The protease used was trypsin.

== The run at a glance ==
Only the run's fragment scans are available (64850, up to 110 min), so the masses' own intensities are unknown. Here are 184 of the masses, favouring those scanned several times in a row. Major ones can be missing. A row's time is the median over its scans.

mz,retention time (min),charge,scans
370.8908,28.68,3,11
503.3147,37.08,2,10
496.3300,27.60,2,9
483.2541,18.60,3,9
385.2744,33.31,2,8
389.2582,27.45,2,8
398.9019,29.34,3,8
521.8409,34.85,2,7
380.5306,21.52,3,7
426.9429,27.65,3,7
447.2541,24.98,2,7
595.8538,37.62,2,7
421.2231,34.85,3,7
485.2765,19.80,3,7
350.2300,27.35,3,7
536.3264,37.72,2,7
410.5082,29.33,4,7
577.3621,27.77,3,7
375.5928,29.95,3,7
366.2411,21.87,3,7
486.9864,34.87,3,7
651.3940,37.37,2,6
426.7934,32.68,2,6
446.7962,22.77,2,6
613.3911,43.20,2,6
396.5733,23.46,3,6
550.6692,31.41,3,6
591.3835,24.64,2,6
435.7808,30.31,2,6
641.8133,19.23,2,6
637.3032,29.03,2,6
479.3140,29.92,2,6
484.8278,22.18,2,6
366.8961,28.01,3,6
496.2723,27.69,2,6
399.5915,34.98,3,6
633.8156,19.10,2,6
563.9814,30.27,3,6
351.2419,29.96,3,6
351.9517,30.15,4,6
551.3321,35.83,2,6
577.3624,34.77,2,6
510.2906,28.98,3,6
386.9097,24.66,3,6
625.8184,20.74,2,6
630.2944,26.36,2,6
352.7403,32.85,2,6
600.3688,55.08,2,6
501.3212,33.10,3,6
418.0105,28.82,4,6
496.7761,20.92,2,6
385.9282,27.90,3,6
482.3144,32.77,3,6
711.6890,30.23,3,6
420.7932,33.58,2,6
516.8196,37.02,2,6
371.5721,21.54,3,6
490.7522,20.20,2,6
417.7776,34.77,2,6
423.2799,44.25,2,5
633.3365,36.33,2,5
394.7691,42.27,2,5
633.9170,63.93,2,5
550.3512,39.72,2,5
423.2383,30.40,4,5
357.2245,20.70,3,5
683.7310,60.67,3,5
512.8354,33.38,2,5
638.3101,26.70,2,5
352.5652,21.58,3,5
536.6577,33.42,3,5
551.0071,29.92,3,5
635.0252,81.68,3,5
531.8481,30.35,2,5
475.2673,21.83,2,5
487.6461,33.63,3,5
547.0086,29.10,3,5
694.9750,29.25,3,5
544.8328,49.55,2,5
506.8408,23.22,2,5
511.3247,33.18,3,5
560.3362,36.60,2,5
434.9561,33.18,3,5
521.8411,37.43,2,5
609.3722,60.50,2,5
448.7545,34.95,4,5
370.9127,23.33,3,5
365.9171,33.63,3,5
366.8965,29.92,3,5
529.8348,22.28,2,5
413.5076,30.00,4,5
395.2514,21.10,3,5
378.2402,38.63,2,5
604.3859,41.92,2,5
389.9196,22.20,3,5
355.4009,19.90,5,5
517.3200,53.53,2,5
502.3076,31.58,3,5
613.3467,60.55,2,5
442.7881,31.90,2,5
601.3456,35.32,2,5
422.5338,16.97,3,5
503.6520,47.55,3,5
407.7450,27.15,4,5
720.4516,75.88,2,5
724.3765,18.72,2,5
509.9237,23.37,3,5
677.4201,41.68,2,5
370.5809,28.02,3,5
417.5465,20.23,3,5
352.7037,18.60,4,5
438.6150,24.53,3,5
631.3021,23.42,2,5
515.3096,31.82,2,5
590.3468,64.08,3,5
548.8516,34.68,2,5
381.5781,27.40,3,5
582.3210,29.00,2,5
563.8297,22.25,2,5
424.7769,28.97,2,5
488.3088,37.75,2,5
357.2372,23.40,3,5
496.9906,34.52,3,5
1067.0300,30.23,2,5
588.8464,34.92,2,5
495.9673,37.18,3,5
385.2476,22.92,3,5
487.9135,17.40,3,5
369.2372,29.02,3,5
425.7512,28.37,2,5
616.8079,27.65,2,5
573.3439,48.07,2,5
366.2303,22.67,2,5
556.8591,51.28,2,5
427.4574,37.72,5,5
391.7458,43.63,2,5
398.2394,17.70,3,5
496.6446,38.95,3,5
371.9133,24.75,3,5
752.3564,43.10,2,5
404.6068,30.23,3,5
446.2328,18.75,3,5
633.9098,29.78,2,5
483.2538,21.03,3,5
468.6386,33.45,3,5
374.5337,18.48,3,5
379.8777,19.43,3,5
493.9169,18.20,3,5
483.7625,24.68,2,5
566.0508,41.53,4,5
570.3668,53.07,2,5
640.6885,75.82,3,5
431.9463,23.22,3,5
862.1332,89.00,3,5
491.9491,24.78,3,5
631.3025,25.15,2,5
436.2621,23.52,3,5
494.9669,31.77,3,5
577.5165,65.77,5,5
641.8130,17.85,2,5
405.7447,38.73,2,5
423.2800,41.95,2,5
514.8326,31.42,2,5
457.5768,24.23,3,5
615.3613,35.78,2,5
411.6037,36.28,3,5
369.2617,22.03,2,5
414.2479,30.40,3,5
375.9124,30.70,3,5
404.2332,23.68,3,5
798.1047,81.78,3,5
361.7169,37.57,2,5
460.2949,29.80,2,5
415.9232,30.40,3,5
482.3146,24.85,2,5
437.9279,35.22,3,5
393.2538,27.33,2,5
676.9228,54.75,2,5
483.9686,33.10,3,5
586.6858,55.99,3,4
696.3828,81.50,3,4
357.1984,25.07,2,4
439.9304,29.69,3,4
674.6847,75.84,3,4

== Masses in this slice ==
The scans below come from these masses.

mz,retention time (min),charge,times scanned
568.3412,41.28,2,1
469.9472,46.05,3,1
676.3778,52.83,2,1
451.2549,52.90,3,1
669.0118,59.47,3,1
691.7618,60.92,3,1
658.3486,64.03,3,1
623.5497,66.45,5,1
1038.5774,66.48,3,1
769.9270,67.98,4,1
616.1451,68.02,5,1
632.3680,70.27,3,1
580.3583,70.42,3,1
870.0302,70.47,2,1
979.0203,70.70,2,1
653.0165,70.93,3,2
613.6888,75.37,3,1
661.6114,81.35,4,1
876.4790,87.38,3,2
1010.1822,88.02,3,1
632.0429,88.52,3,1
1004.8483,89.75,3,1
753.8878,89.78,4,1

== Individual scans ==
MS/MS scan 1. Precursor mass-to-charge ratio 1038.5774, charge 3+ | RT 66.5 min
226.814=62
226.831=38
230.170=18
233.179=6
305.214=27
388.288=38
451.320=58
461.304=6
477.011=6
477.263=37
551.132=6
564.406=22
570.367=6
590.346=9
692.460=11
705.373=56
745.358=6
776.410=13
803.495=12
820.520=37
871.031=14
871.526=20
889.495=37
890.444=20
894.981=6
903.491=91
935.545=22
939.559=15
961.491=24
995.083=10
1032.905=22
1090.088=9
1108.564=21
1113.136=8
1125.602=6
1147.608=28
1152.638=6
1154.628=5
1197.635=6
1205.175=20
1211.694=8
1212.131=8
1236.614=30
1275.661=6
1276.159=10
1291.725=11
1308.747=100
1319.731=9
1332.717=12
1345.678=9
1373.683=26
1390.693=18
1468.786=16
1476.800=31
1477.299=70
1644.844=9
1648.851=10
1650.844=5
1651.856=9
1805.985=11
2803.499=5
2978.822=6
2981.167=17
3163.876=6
Top hit: (+304.21)-GDIDANAFQHK(+304.21)PYLDQQLK(+304.21)
P(correct): 65%
Other possibilities: (+304.21)-GDIDANAFQHK(+304.21)PYLDQQIK(+304.21), 35%
Annotated peaks (top candidate): 1308.747 y8; 903.491 b11(2+); 451.320 y1; 705.373 b4; 820.520 y4; 477.263 b2; 1236.614 b9; 1147.608 b15(2+); 305.214 whole tag; 1373.683 b10; 961.491 b7; 564.406 y2; 935.545 y5; 1032.905 p-NH3(3+); 1108.564 b8; 890.444 b6; 871.526 y9(2+) isotope; 1205.175 y15(2+); 939.559 y10(2+); 871.031 y9(2+); 776.410 b5; 803.495 y4-NH3; 1805.985 b11; 692.460 y3; 1291.725 y8-NH3; 1276.159 b17(2+) isotope; 995.083 y11-NH3(2+); 590.346 b3; 1090.088 b14(2+); 1345.678 a10; 1211.694 y7; 894.981 b11-NH3(2+); 570.367 int(HK(+304.21)); 1275.661 b17(2+)

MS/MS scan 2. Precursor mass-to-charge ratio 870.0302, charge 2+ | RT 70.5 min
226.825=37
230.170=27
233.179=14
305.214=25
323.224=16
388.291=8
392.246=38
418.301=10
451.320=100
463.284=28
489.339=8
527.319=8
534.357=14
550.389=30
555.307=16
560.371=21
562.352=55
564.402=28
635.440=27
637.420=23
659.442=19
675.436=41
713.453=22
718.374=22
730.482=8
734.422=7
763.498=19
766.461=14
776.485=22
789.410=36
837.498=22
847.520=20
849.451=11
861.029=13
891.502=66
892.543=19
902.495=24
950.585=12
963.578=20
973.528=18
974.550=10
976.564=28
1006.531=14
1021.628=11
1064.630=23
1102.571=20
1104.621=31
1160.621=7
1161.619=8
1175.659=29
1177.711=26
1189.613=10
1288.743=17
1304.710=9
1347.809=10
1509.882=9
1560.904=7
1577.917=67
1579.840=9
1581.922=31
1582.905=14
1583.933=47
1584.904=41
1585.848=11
Top hit: (+304.21)-SAVLTAEQALK(+304.21)
P(correct): 99%
Annotated peaks: 451.320 y1; 562.352 b3; 675.436 b4; 392.246 b1; 1104.621 b8; 1175.659 b9; 564.402 y2; 463.284 b2; 976.564 b7; 635.440 y3; 1177.711 y8; 305.214 whole tag; 1064.630 y7; 776.485 b5; 963.578 y6; 847.520 b6; 763.498 y4; 892.543 y5; 1288.743 b10; 534.357 a3; 861.029 p-H2O(2+); 1347.809 y10

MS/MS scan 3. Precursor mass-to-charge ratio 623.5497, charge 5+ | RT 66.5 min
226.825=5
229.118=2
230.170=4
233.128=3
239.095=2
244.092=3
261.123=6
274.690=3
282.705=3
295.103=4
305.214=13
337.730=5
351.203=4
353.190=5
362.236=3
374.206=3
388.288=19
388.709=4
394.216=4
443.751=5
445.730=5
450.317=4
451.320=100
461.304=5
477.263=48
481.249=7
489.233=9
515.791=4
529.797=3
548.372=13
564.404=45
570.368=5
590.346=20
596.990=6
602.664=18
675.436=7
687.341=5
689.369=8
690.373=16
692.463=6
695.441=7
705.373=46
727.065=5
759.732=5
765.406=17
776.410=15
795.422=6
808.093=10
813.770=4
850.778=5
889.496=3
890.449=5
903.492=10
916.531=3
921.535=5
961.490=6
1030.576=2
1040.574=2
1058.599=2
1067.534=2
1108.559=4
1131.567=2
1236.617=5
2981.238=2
Top hit: (+304.21)-GDIDANAFQHK(+304.21)PYLDQQLK(+304.21)
P(correct): 65%
Other possibilities: (+304.21)-GDIDANAFQHK(+304.21)PYLDQQIK(+304.21), 35%
Annotated peaks (top candidate): 451.320 y1; 477.263 b2; 705.373 b4; 564.404 y2; 590.346 b3; 602.664 b11(3+); 765.406 b15(3+); 776.410 b5; 305.214 whole tag; 903.492 b11(2+); 808.093 b16(3+); 489.233 int(PYLD); 689.369 b13(3+); 675.436 y3-NH3; 961.490 b7; 692.463 y3; 261.123 int(PY); 890.449 b6; 850.778 b17(3+); 687.341 b10(2+); 1236.617 b9; 727.065 b14(3+); 570.368 int(HK(+304.21)); 1108.559 b8; 244.092 int(DQ); 233.128 int(PY-CO); 374.206 int(PYL); 282.705 y2(2+); 362.236 b1; 229.118 int(DI)

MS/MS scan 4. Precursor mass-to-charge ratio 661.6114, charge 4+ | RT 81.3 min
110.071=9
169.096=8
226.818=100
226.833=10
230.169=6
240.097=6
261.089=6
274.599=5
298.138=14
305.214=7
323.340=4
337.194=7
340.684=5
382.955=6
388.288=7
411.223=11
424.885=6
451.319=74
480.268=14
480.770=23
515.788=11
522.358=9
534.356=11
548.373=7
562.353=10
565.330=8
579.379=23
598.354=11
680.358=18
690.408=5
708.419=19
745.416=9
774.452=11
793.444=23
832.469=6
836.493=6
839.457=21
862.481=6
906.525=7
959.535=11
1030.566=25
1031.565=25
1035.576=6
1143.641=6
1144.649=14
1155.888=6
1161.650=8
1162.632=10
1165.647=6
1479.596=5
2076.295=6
Top hit: (+304.21)-M(+15.99)LDILEPTQQTVDQLM(+15.99)K(+304.21)
P(correct): 90%
Annotated peaks: 451.319 y1; 793.444 b4; 680.358 b3; 598.354 y2; 534.356 y2-CH4SO; 565.330 b2; 906.525 b5; 305.214 whole tag; 1035.576 b6

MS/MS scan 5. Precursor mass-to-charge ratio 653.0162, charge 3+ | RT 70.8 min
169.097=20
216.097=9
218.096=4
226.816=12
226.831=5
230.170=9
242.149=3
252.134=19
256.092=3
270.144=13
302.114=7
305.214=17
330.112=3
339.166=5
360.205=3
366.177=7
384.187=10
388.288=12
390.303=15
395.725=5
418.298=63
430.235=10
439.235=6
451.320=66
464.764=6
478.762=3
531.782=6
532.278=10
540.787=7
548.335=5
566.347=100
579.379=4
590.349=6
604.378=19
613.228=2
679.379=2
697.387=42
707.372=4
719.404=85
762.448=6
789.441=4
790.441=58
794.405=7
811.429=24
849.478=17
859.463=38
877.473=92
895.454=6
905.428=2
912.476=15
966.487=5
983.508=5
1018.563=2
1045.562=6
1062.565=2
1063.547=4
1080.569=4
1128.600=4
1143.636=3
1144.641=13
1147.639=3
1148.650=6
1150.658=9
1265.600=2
Top hit: (+304.21)-IWDASPATNMDK(+304.21)
P(correct): 99%
Annotated peaks: 566.347 y2; 877.473 b5; 719.404 b3; 451.320 y1; 418.298 b1; 790.441 b4; 697.387 y3; 859.463 b5-H2O; 811.429 y4; 169.097 int(PA); 252.134 int(PAT-H2O); 604.378 b2; 849.478 a5; 305.214 whole tag; 912.476 y5; 390.303 a1; 270.144 int(PAT); 532.278 y7-NH3(2+); 384.187 int(PATN); 216.097 int(TN); 794.405 y4-NH3; 302.114 int(WD); 540.787 y7(2+); 531.782 y7-H2O(2+); 895.454 y5-NH3; 762.448 a4; 1045.562 b7; 548.335 y2-H2O; 983.508 y6; 966.487 y6-NH3; 1063.547 y7-NH3; 1080.569 y7; 1128.600 b8-H2O; 679.379 y3-H2O; 1062.565 y7-H2O

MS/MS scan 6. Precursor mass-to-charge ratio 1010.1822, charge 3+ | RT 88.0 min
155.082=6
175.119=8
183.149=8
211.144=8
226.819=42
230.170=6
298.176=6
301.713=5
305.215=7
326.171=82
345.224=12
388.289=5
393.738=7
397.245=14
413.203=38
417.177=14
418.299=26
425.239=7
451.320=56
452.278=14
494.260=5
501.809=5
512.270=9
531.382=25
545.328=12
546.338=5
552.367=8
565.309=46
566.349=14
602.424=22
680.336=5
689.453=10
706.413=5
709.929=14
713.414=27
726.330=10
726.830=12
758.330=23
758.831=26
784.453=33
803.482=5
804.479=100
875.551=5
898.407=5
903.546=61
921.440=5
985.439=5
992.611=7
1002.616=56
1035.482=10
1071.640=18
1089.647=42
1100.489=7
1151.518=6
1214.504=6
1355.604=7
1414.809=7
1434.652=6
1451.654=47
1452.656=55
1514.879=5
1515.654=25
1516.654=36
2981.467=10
Top hit: (+304.21)-ILASDVVSPLDVPGFDNSAM(+15.99)DGYAVR
P(correct): 99%
Annotated peaks: 804.479 b5; 326.171 int(PLD); 903.546 b6; 1002.616 b7; 1452.656 y14-CH4SO isotope; 1451.654 y14-CH4SO; 565.309 y5; 1089.647 b8; 413.203 int(SPLD); 1516.654 y14 isotope; 418.299 b1; 758.831 y14(2+) isotope; 1515.654 y14; 531.382 b2; 758.330 y14(2+); 602.424 b3; 1071.640 b8-H2O; 397.245 int(VSPL); 417.177 int(PGFD); 726.830 y14-CH4SO(2+) isotope; 345.224 y3; 726.330 y14-CH4SO(2+); 1035.482 y10-CH4SO; 689.453 b4; 211.144 int(PL); 183.149 int(PL-CO); 175.119 y1; 1414.809 b11; 305.215 whole tag; 425.239 int(PLDV); 298.176 int(SPL); 155.082 int(PG); 1214.504 y11; 898.407 y8; 985.439 y9; 875.551 a6; 921.440 y9-CH4SO; 680.336 y6

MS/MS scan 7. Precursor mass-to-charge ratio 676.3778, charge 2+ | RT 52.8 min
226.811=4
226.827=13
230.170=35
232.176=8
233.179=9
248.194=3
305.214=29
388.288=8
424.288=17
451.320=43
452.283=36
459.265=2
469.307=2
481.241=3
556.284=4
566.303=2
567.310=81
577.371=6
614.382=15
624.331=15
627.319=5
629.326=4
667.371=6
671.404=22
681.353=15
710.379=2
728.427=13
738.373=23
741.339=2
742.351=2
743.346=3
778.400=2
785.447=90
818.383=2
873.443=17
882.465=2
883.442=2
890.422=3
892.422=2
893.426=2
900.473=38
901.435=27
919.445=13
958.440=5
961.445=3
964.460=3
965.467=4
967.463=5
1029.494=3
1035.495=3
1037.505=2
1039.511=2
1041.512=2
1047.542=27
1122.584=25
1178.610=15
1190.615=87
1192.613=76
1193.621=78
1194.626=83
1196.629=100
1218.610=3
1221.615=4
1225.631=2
Top hit: (+304.21)-FDGGGYK(+304.21)
P(correct): 99%
Annotated peaks: 785.447 y5; 567.310 b2; 451.320 y1; 900.473 y6; 452.283 b1; 305.214 whole tag; 901.435 b6; 738.373 b5; 671.404 y3; 873.443 a6; 424.288 a1; 614.382 y2; 681.353 b4; 624.331 b3; 728.427 y4; 667.371 p-H2O(2+); 710.379 a5; 882.465 y6-H2O

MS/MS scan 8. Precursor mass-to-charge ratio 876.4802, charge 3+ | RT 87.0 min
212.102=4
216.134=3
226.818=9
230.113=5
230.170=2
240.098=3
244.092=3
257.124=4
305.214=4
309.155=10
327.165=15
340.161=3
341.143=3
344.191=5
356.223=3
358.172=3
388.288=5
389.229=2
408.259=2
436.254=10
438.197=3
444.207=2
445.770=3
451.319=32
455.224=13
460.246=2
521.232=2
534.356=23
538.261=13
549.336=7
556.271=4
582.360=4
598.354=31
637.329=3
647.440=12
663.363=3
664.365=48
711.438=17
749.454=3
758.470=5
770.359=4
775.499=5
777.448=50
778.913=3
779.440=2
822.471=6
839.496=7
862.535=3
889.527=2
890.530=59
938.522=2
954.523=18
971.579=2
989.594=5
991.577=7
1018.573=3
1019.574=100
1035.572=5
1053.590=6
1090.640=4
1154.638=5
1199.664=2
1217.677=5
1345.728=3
Compared with scan 4, the neutral mass is about 16.00 Da lighter. The peaks in common include scan 4's y1 and y2. Shifted by that mass: scan 4's b2 to 549.336, b3 to 664.365, b4 to 777.448, b5 to 890.530, b6 to 1019.574.
Top hit: (+304.21)-MLDILEPTQQTVDQLM(+15.99)K(+304.21)
P(correct): 99%
Annotated peaks: 1019.574 b6; 890.530 b5; 777.448 b4; 664.365 b3; 451.319 y1; 598.354 y2; 534.356 y2-CH4SO; 954.523 y5; 711.438 y3; 327.165 int(PTQ); 455.224 int(PTQQ); 647.440 y3-CH4SO; 309.155 int(PTQ-H2O); 436.254 b1; 991.577 a6; 549.336 b2; 839.496 y4; 822.471 y4-NH3; 1053.590 y6; 989.594 y6-CH4SO; 1154.638 y7; 775.499 y4-CH4SO; 1035.572 y6-H2O; 230.113 int(TQ); 1217.677 b8; 305.214 whole tag; 556.271 int(PTQQT); 1090.640 y7-CH4SO; 212.102 int(TQ-H2O); 257.124 int(QQ); 1345.728 b9; 358.172 int(TQQ); 340.161 int(TQQ-H2O); 356.223 y3(2+); 749.454 a4; 244.092 int(DQ); 862.535 a5; 1199.664 b8-H2O; 408.259 a1; 444.207 int(QTVD)

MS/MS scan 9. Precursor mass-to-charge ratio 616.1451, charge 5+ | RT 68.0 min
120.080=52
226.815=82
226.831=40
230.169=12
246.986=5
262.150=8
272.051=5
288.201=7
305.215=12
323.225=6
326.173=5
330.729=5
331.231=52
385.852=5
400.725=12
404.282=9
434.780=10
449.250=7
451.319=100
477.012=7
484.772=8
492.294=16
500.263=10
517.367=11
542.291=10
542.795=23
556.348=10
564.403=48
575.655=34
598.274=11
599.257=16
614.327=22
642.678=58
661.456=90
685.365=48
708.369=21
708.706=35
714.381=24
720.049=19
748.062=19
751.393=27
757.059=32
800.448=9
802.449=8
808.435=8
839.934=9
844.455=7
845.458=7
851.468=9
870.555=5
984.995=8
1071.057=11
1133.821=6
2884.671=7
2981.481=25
Top hit: (+304.21)-MK(+304.21)DEDDRLLSNQSQFPLK(+304.21)
P(correct): 99%
Annotated peaks: 451.319 y1; 661.456 y3; 642.678 b11(3+); 331.231 y3(2+); 120.080 imm F; 685.365 b12(3+); 564.403 y2; 575.655 b9(3+); 757.059 b14(3+); 714.381 b13(3+); 614.327 b5(2+); 492.294 b3(2+); 305.215 whole tag; 1071.057 b13(2+); 500.263 b7(3+); 434.780 b2(2+)

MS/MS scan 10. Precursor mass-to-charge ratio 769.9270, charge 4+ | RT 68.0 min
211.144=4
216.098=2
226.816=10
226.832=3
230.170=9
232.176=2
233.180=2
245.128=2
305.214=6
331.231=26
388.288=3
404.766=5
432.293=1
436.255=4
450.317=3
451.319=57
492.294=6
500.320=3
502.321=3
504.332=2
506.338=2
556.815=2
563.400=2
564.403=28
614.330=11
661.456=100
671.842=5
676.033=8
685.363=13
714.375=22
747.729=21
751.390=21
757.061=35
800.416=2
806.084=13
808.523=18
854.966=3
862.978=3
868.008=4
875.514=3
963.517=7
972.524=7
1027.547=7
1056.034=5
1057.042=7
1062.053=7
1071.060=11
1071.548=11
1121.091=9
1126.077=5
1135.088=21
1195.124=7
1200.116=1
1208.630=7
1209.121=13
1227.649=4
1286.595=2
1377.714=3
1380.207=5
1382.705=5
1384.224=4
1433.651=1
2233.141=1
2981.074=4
The same neutral mass as scan 9, in a different charge state and at about the same time. Recurring here: scan 9's b12(3+), b13(2+), b13(3+), b14(3+), y1, y2, y3 and y3(2+).
Top hit: (+304.21)-MK(+304.21)DEDDRLLSNQSQFPLK(+304.21)
P(correct): 99%
Annotated peaks: 661.456 y3; 451.319 y1; 757.061 b14(3+); 564.403 y2; 331.231 y3(2+); 714.375 b13(3+); 1135.088 b14(2+); 808.523 y4; 685.363 b12(3+); 806.084 b15(3+); 1209.121 b15(2+) isotope; 614.330 b5(2+); 1071.060 b13(2+); 1027.547 b12(2+); 1208.630 b15(2+); 1062.053 b13-H2O(2+); 963.517 b11(2+); 305.214 whole tag; 492.294 b3(2+); 671.842 b6(2+); 404.766 y4(2+); 1126.077 b14-H2O(2+); 1227.649 b5; 868.008 y12(2+); 211.144 int(PL); 436.255 b1; 862.978 b9(2+); 216.098 int(QS); 556.815 b4(2+); 245.128 int(FP); 1200.116 b15-NH3(2+)

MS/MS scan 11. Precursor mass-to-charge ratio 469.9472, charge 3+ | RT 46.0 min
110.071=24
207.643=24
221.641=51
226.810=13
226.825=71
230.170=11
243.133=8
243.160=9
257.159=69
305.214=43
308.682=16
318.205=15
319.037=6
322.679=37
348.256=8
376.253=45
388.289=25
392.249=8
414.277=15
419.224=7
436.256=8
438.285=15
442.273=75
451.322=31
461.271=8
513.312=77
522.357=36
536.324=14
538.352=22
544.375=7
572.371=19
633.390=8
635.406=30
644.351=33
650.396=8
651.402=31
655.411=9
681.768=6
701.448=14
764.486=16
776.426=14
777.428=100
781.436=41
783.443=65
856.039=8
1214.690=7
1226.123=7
Top hit: (+304.21)-HAMLEK(+304.21)A
P(correct): 98%
Annotated peaks: 513.312 b2; 442.273 b1; 257.159 b2(2+); 221.641 b1(2+); 305.214 whole tag; 322.679 b3(2+); 522.357 y2; 644.351 b3; 651.402 y3; 110.071 imm H; 764.486 y4; 414.277 a1; 633.390 y3-H2O

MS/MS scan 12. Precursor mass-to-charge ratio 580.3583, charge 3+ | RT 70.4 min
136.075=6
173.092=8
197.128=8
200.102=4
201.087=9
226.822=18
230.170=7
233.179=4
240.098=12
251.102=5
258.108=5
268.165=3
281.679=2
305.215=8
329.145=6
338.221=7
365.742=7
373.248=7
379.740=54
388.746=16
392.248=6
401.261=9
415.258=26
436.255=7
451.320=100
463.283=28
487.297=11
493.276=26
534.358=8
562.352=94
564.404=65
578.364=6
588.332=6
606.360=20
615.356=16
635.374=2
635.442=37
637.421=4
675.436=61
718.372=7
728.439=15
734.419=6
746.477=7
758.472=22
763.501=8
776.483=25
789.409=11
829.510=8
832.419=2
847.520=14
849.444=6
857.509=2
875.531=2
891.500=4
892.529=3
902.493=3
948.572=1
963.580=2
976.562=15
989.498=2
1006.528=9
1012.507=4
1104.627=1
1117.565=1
Same neutral mass as scan 2, in a different charge state and at about the same time. Recurring here: that scan's b6, b7, b8, y1, y2, y3, y4 and y6.
Top hit: (+304.21)-SAVLTAEQALK(+304.21)
P(correct): 99%
Annotated peaks: 451.320 y1; 562.352 b3; 564.404 y2; 675.436 b4; 635.442 y3; 463.283 b2; 776.483 b5; 758.472 b5-H2O; 976.562 b7; 847.520 b6; 240.098 int(EQ-H2O); 201.087 int(AE); 173.092 int(TA); 305.215 whole tag; 829.510 b6-H2O; 534.358 a3; 763.501 y4; 746.477 y4-NH3; 329.145 int(AEQ); 392.248 b1; 258.108 int(EQ); 200.102 int(QA); 963.580 y6; 1104.627 b8; 948.572 a7
Looks chimeric with: (+304.21)-SYYALAESVK(+304.21)/3 at m/z 580.33, with 637.421 y3; 718.372 b3; 789.409 b4; 902.493 b5

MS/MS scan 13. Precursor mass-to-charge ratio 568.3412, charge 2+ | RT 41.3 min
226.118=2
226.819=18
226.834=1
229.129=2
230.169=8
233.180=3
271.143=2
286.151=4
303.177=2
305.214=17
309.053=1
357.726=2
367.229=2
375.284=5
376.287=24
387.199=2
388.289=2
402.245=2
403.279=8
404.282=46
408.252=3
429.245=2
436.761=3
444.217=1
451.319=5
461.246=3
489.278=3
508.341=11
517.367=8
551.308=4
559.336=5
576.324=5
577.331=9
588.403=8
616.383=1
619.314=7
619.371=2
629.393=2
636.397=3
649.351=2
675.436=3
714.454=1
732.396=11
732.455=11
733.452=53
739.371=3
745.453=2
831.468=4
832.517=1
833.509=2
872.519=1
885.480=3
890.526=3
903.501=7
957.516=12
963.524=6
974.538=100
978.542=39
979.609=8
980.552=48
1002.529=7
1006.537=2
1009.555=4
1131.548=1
Top hit: (+304.21)-VLASGTGAR
P(correct): 99%
Annotated peaks: 404.282 b1; 376.287 a1; 305.214 whole tag; 732.396 y8; 732.455 b5; 517.367 b2; 588.403 b3; 619.314 y7; 559.336 p-H2O(2+); 286.151 y3-NH3; 675.436 b4; 461.246 y5; 890.526 b7; 229.129 y2-NH3; 833.509 b6; 387.199 y4-NH3; 303.177 y3; 872.519 b7-H2O; 444.217 y5-NH3

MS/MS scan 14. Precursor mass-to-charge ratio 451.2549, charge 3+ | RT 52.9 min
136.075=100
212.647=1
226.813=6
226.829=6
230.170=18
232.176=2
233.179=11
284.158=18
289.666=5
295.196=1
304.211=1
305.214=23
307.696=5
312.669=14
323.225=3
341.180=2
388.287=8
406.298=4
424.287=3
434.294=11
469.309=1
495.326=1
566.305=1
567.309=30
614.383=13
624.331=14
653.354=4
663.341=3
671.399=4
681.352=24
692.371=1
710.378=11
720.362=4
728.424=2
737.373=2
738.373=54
Same neutral mass as scan 7, in a different charge state and at about the same time. The peaks in common include scan 7's b2, b3, b4, b5, y2, y3 and y4.
Top hit: (+304.21)-FDGGGYK(+304.21)
P(correct): 98%
Annotated peaks: 136.075 imm Y; 738.373 b5; 567.309 b2; 681.352 b4; 305.214 whole tag; 624.331 b3; 614.383 y2; 434.294 y1-NH3; 710.378 a5; 307.696 y2(2+); 653.354 a4; 671.399 y3; 720.362 b5-H2O; 424.287 a1; 663.341 b4-H2O; 728.424 y4

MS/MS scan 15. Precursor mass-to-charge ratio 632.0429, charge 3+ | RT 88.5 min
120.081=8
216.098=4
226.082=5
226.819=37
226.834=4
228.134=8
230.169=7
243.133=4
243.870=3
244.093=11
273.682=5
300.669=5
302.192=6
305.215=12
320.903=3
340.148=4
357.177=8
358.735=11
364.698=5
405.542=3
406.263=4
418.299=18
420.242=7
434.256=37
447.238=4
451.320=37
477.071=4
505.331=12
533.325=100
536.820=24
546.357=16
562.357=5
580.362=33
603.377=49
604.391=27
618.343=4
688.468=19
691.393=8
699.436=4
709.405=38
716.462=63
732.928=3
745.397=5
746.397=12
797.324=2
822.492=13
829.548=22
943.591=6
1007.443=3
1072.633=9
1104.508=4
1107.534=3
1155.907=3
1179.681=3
Top hit: (+304.21)-IQGLLNELEEK(+304.21)
P(correct): 99%
Annotated peaks: 716.462 b4; 603.377 b3; 709.405 y3; 451.320 y1; 580.362 y2; 829.548 b5; 688.468 a4; 418.299 b1; 546.357 b2; 822.492 y4; 305.215 whole tag; 244.093 int(NE); 1072.633 b7; 691.393 y3-H2O; 357.177 int(LNE); 228.134 int(LN); 943.591 b6; 562.357 y2-H2O; 226.082 int(NE-H2O); 699.436 b4-NH3; 216.098 int(NE-CO); 243.133 int(EL)

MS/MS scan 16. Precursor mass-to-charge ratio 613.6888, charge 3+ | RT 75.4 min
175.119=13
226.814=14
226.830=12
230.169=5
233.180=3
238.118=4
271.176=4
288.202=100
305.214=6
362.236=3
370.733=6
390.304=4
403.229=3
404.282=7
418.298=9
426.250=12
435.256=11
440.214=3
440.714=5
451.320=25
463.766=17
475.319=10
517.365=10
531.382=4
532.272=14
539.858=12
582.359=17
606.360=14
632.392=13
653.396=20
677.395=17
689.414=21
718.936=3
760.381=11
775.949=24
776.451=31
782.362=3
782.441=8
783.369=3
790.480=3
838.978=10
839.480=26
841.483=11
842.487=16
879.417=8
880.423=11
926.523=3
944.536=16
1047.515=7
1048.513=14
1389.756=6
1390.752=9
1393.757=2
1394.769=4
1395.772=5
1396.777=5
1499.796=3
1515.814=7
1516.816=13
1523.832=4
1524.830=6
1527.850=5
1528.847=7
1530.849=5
Top hit: (+304.21)-VLDGPTGLEAMK(+304.21)
P(correct): 99%
Annotated peaks: 451.320 y1; 689.414 b4; 653.396 y3; 582.359 y2; 944.536 b7; 632.392 b3; 517.365 b2; 782.441 y4; 404.282 b1; 305.214 whole tag; 403.229 y9(3+); 926.523 b7-H2O
Looks chimeric with: (+304.21)-GLMAIPAPESEYVR/3 at m/z 613.00, with 175.119 y1; 475.319 b2; 606.360 b3; 677.395 b4; 782.362 y6; 790.480 b5; 879.417 y7; 1047.515 y9

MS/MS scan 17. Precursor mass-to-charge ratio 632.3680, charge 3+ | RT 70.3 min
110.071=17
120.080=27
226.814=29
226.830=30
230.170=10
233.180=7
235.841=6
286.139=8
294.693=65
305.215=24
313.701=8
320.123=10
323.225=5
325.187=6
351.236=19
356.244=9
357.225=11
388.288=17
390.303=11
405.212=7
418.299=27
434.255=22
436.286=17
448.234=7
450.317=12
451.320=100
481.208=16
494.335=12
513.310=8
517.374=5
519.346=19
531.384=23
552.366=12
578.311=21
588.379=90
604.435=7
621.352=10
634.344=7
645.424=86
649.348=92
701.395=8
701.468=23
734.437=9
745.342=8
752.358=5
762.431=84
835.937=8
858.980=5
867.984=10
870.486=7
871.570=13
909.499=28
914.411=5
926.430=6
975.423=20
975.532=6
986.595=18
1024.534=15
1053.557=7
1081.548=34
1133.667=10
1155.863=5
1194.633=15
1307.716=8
Top hit: (+304.21)-ESGAIFN(+0.98)GIIHK(+304.21)
P(correct): 99%
Annotated peaks: 451.320 y1; 649.348 b4; 588.379 y2; 762.431 b5; 294.693 y2(2+); 1081.548 b8; 909.499 b6; 120.080 imm F; 305.215 whole tag; 701.468 y3; 434.255 b1; 578.311 b3; 351.236 y3(2+); 986.595 y6; 110.071 imm H; 436.286 y5(2+); 1024.534 b7; 1194.633 b9; 871.570 y5; 621.352 a4; 320.123 int(FN(+0.98)G); 1133.667 y7; 734.437 a5; 1307.716 b10; 286.139 int(N(+0.98)GI); 1053.557 a8

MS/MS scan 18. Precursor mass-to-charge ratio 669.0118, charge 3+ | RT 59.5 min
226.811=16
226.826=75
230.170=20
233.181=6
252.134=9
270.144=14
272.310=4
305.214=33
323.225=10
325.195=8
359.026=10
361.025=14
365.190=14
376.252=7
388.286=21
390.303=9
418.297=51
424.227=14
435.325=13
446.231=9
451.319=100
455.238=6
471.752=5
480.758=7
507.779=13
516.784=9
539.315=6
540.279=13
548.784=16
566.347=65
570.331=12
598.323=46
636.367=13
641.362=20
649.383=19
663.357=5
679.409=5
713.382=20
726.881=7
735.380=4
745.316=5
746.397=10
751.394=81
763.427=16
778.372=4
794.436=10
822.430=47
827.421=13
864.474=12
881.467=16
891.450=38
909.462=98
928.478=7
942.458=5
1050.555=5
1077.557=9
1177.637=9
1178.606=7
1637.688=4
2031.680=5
Relative to scan 5, the neutral mass is about 47.99 Da heavier. Shared peaks include scan 5's b1, y1 and y2.
Top hit: (+304.21)-IW(+31.99)DASPATNM(+15.99)DK(+304.21)
P(correct): 90%
Annotated peaks: 451.319 y1; 909.462 b5; 751.394 b3; 566.347 y2; 418.297 b1; 822.430 b4; 891.450 b5-H2O; 305.214 whole tag; 713.382 y3; 649.383 y3-CH4SO; 881.467 a5; 763.427 y4-CH4SO; 548.784 y7(2+); 270.144 int(PAT); 827.421 y4; 636.367 b2; 864.474 y5-CH4SO; 794.436 a4; 252.134 int(PAT-H2O); 390.303 a1; 1077.557 b7; 516.784 y7-CH4SO(2+); 1178.606 b8; 928.478 y5

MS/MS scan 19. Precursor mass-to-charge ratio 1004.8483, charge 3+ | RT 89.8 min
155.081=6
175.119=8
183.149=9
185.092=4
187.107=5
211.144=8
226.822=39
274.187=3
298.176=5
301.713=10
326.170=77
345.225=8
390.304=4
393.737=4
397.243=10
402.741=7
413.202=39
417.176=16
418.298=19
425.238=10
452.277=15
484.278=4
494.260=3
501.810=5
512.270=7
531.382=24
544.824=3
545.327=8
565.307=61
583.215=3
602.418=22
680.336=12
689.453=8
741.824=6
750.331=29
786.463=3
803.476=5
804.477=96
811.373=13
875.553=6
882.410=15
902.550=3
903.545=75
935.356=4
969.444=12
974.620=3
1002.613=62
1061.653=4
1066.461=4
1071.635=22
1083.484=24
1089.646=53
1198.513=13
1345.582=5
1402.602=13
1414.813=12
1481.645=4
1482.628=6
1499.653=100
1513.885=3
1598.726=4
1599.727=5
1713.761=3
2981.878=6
Compared with scan 6, the neutral mass is about 16.00 Da lighter. The peaks in common include that scan's b6, b7, b8, b11, y1, y3, y5 and y6. Shifted by that mass, divided by the ion's charge: scan 6's y8 to 882.410, y9 to 969.444, y11 to 1198.513, y14 to 1499.653, y14(2+) to 750.331.
Top hit: (+304.21)-ILASDVVSPLDVPGFDNSAMDGYAVR
P(correct): 99%
Annotated peaks: 1499.653 y14; 804.477 b5; 326.170 int(PLD); 903.545 b6; 1002.613 b7; 565.307 y5; 1089.646 b8; 413.202 int(SPLD); 750.331 y14(2+); 1083.484 y10; 531.382 b2; 1071.635 b8-H2O; 602.418 b3; 418.298 b1; 417.176 int(PGFD); 882.410 y8; 811.373 y7; 1198.513 y11; 1402.602 y13; 969.444 y9; 680.336 y6; 1414.813 b11; 425.238 int(PLDV); 397.243 int(VSPL); 183.149 int(PL-CO); 689.453 b4; 345.225 y3; 175.119 y1; 211.144 int(PL); 1482.628 y14-NH3; 741.824 y14-NH3(2+); 155.081 int(PG); 875.553 a6; 1599.727 y15 isotope; 1345.582 y12; 187.107 int(VS); 298.176 int(SPL); 1598.726 y15; 1481.645 y14-H2O; 185.092 int(SP); 1066.461 y10-NH3; 390.304 a1; 1061.653 a8; 274.187 y2; 974.620 a7; 1713.761 y16; 1513.885 b12; 786.463 b5-H2O

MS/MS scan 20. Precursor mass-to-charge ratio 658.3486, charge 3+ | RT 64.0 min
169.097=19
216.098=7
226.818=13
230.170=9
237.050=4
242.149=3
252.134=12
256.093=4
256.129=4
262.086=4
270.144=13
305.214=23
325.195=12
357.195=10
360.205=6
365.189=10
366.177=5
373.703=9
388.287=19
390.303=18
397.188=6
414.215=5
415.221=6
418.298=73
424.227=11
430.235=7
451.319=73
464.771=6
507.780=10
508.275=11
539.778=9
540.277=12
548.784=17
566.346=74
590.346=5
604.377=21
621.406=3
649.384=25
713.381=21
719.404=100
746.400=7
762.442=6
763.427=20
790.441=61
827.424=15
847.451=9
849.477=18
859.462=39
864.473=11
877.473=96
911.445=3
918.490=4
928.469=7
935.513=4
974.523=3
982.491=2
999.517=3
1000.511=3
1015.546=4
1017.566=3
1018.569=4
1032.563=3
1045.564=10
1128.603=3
Against scan 5, the neutral mass is about 16.00 Da heavier. The peaks in common include scan 5's b1, b2, b3, b4, b5, b7, y1 and y2. Moved by the same mass, divided by the ion's charge: that scan's y3 to 713.381, y4 to 827.424, y5 to 928.469, y6 to 999.517, y7(2+) to 548.784.
Top hit: (+304.21)-IWDASPATNM(+15.99)DK(+304.21)
P(correct): 99%
Annotated peaks: 719.404 b3; 877.473 b5; 566.346 y2; 418.298 b1; 451.319 y1; 790.441 b4; 859.462 b5-H2O; 649.384 y3-CH4SO; 305.214 whole tag; 604.377 b2; 713.381 y3; 763.427 y4-CH4SO; 169.097 int(PA); 390.303 a1; 849.477 a5; 548.784 y7(2+); 827.424 y4; 270.144 int(PAT); 540.277 y7-H2O(2+) isotope; 325.195 y3-CH4SO(2+); 252.134 int(PAT-H2O); 864.473 y5-CH4SO; 1045.564 b7; 357.195 y3(2+); 539.778 y7-H2O(2+); 216.098 int(TN); 928.469 y5; 762.442 a4; 414.215 y4(2+); 256.129 int(ASP); 935.513 y6-CH4SO; 262.086 int(NM(+15.99)); 1018.569 a7 isotope; 1000.511 y6 isotope; 1017.566 a7; 911.445 y5-NH3; 999.517 y6; 1032.563 y7-CH4SO; 1128.603 b8-H2O; 974.523 b6; 982.491 y6-NH3

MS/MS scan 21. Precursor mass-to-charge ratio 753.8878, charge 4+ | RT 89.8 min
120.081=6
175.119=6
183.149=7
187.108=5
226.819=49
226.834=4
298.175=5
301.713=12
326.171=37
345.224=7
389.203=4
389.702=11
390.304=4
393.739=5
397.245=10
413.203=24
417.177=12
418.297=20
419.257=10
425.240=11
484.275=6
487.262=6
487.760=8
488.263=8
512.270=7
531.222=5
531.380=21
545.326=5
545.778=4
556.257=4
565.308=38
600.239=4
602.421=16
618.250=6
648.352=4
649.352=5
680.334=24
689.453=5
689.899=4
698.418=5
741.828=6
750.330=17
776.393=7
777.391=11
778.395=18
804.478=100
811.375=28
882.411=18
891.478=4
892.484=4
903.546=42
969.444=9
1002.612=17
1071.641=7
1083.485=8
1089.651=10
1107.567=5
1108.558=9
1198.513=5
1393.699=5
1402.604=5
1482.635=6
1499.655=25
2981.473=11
Same neutral mass as scan 19, in a different charge state and at about the same time. The peaks in common include that scan's y7, y8, y9, y10, y11, y13, y14 and y14(2+).
Top hit: (+304.21)-ILASDVVSPLDVPGFDNSAMDGYAVR
P(correct): 99%
Annotated peaks: 804.478 b5; 903.546 b6; 565.308 y5; 326.171 int(PLD); 811.375 y7; 1499.655 y14; 680.334 y6; 413.203 int(SPLD); 531.380 b2; 418.297 b1; 882.411 y8; 750.330 y14(2+); 1002.612 b7; 602.421 b3; 417.177 int(PGFD); 425.240 int(PLDV); 397.245 int(VSPL); 1089.651 b8; 969.444 y9; 1083.485 y10; 345.224 y3; 1071.641 b8-H2O; 618.250 int(PGFDNS); 1482.635 y14-NH3; 120.081 imm F; 175.119 y1; 187.108 int(VS); 1198.513 y11; 298.175 int(SPL); 1402.604 y13; 689.453 b4; 531.222 int(PGFDN); 390.304 a1

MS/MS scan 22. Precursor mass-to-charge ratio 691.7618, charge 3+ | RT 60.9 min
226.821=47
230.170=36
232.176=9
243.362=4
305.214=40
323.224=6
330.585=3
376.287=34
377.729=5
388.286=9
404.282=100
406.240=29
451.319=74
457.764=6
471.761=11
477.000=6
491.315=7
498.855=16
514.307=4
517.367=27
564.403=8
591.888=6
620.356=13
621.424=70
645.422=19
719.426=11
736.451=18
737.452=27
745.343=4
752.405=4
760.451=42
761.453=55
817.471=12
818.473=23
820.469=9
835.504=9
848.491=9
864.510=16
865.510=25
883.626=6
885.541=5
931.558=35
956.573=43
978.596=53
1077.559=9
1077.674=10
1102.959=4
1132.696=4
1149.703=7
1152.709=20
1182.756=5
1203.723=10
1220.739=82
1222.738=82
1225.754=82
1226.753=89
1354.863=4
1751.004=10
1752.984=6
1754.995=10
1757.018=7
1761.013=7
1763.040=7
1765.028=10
Top hit: (+304.21)-VSEVTAADLK(+304.21)K(+304.21)
P(correct): 99%
Annotated peaks: 404.282 b1; 451.319 y1; 305.214 whole tag; 376.287 a1; 498.855 y3(2+); 620.356 b3; 719.426 b4; 1077.559 b8; 820.469 b5; 835.504 y10(2+); 491.315 b2; 883.626 y2; 591.888 y5(2+); 1182.756 y5; 1354.863 y7

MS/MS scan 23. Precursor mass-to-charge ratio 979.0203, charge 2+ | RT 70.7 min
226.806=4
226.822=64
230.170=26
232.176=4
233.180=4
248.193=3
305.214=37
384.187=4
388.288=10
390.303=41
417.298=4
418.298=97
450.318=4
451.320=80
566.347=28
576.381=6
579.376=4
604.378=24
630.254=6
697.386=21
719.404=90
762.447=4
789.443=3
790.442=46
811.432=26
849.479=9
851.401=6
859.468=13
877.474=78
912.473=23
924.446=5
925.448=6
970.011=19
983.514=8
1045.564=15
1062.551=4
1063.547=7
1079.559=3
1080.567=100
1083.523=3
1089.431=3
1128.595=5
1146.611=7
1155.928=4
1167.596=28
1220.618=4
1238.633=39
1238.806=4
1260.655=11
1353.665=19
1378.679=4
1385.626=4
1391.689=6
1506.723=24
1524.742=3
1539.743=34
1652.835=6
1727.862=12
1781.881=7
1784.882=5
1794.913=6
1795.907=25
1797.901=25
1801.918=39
Same neutral mass as scan 5, at another charge and at about the same time. Recurring here: that scan's b7, y1, y2, y3, y4, y5, y6 and y7.
Top hit: (+304.21)-IWDASPATNMDK(+304.21)
P(correct): 99%
Annotated peaks: 1080.567 y7; 418.298 b1; 719.404 b3; 451.320 y1; 877.474 b5; 790.442 b4; 390.303 a1; 1238.633 y9; 305.214 whole tag; 1539.743 y11; 1167.596 y8; 566.347 y2; 811.432 y4; 604.378 b2; 1506.723 b11; 912.473 y5; 697.386 y3; 1353.665 y10; 970.011 p-H2O(2+); 1045.564 b7; 859.468 b5-H2O; 1260.655 b9; 849.479 a5; 983.514 y6; 1146.611 b8; 1063.547 y7-NH3; 630.254 int(PATNMD); 1391.689 b10; 576.381 a2; 1128.595 b8-H2O; 1062.551 y7-H2O; 1220.618 y9-H2O; 762.447 a4; 384.187 int(PATN)

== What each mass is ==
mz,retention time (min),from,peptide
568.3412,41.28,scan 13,(+304.21)-VLASGTGAR
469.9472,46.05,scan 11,(+304.21)-HAMLEK(+304.21)A
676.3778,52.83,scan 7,(+304.21)-FDGGGYK(+304.21)
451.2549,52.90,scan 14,(+304.21)-FDGGGYK(+304.21)
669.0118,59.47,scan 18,(+304.21)-IW(+31.99)DASPATNM(+15.99)DK(+304.21)
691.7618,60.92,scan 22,(+304.21)-VSEVTAADLK(+304.21)K(+304.21)
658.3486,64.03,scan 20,(+304.21)-IWDASPATNM(+15.99)DK(+304.21)
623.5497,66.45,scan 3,(+304.21)-GDIDANAFQHK(+304.21)PYLDQQLK(+304.21) (I or L uncertain)
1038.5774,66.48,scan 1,(+304.21)-GDIDANAFQHK(+304.21)PYLDQQLK(+304.21) (I or L uncertain)
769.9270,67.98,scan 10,(+304.21)-MK(+304.21)DEDDRLLSNQSQFPLK(+304.21)
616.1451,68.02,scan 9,(+304.21)-MK(+304.21)DEDDRLLSNQSQFPLK(+304.21)
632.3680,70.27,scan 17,(+304.21)-ESGAIFN(+0.98)GIIHK(+304.21)
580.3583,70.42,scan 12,(+304.21)-SAVLTAEQALK(+304.21)
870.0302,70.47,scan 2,(+304.21)-SAVLTAEQALK(+304.21)
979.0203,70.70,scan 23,(+304.21)-IWDASPATNMDK(+304.21)
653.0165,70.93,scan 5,(+304.21)-IWDASPATNMDK(+304.21)
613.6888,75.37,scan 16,(+304.21)-VLDGPTGLEAMK(+304.21)
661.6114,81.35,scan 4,(+304.21)-M(+15.99)LDILEPTQQTVDQLM(+15.99)K(+304.21)
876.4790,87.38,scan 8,(+304.21)-MLDILEPTQQTVDQLM(+15.99)K(+304.21)
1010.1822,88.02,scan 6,(+304.21)-ILASDVVSPLDVPGFDNSAM(+15.99)DGYAVR
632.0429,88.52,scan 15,(+304.21)-IQGLLNELEEK(+304.21)
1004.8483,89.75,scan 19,(+304.21)-ILASDVVSPLDVPGFDNSAMDGYAVR
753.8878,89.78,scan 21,(+304.21)-ILASDVVSPLDVPGFDNSAMDGYAVR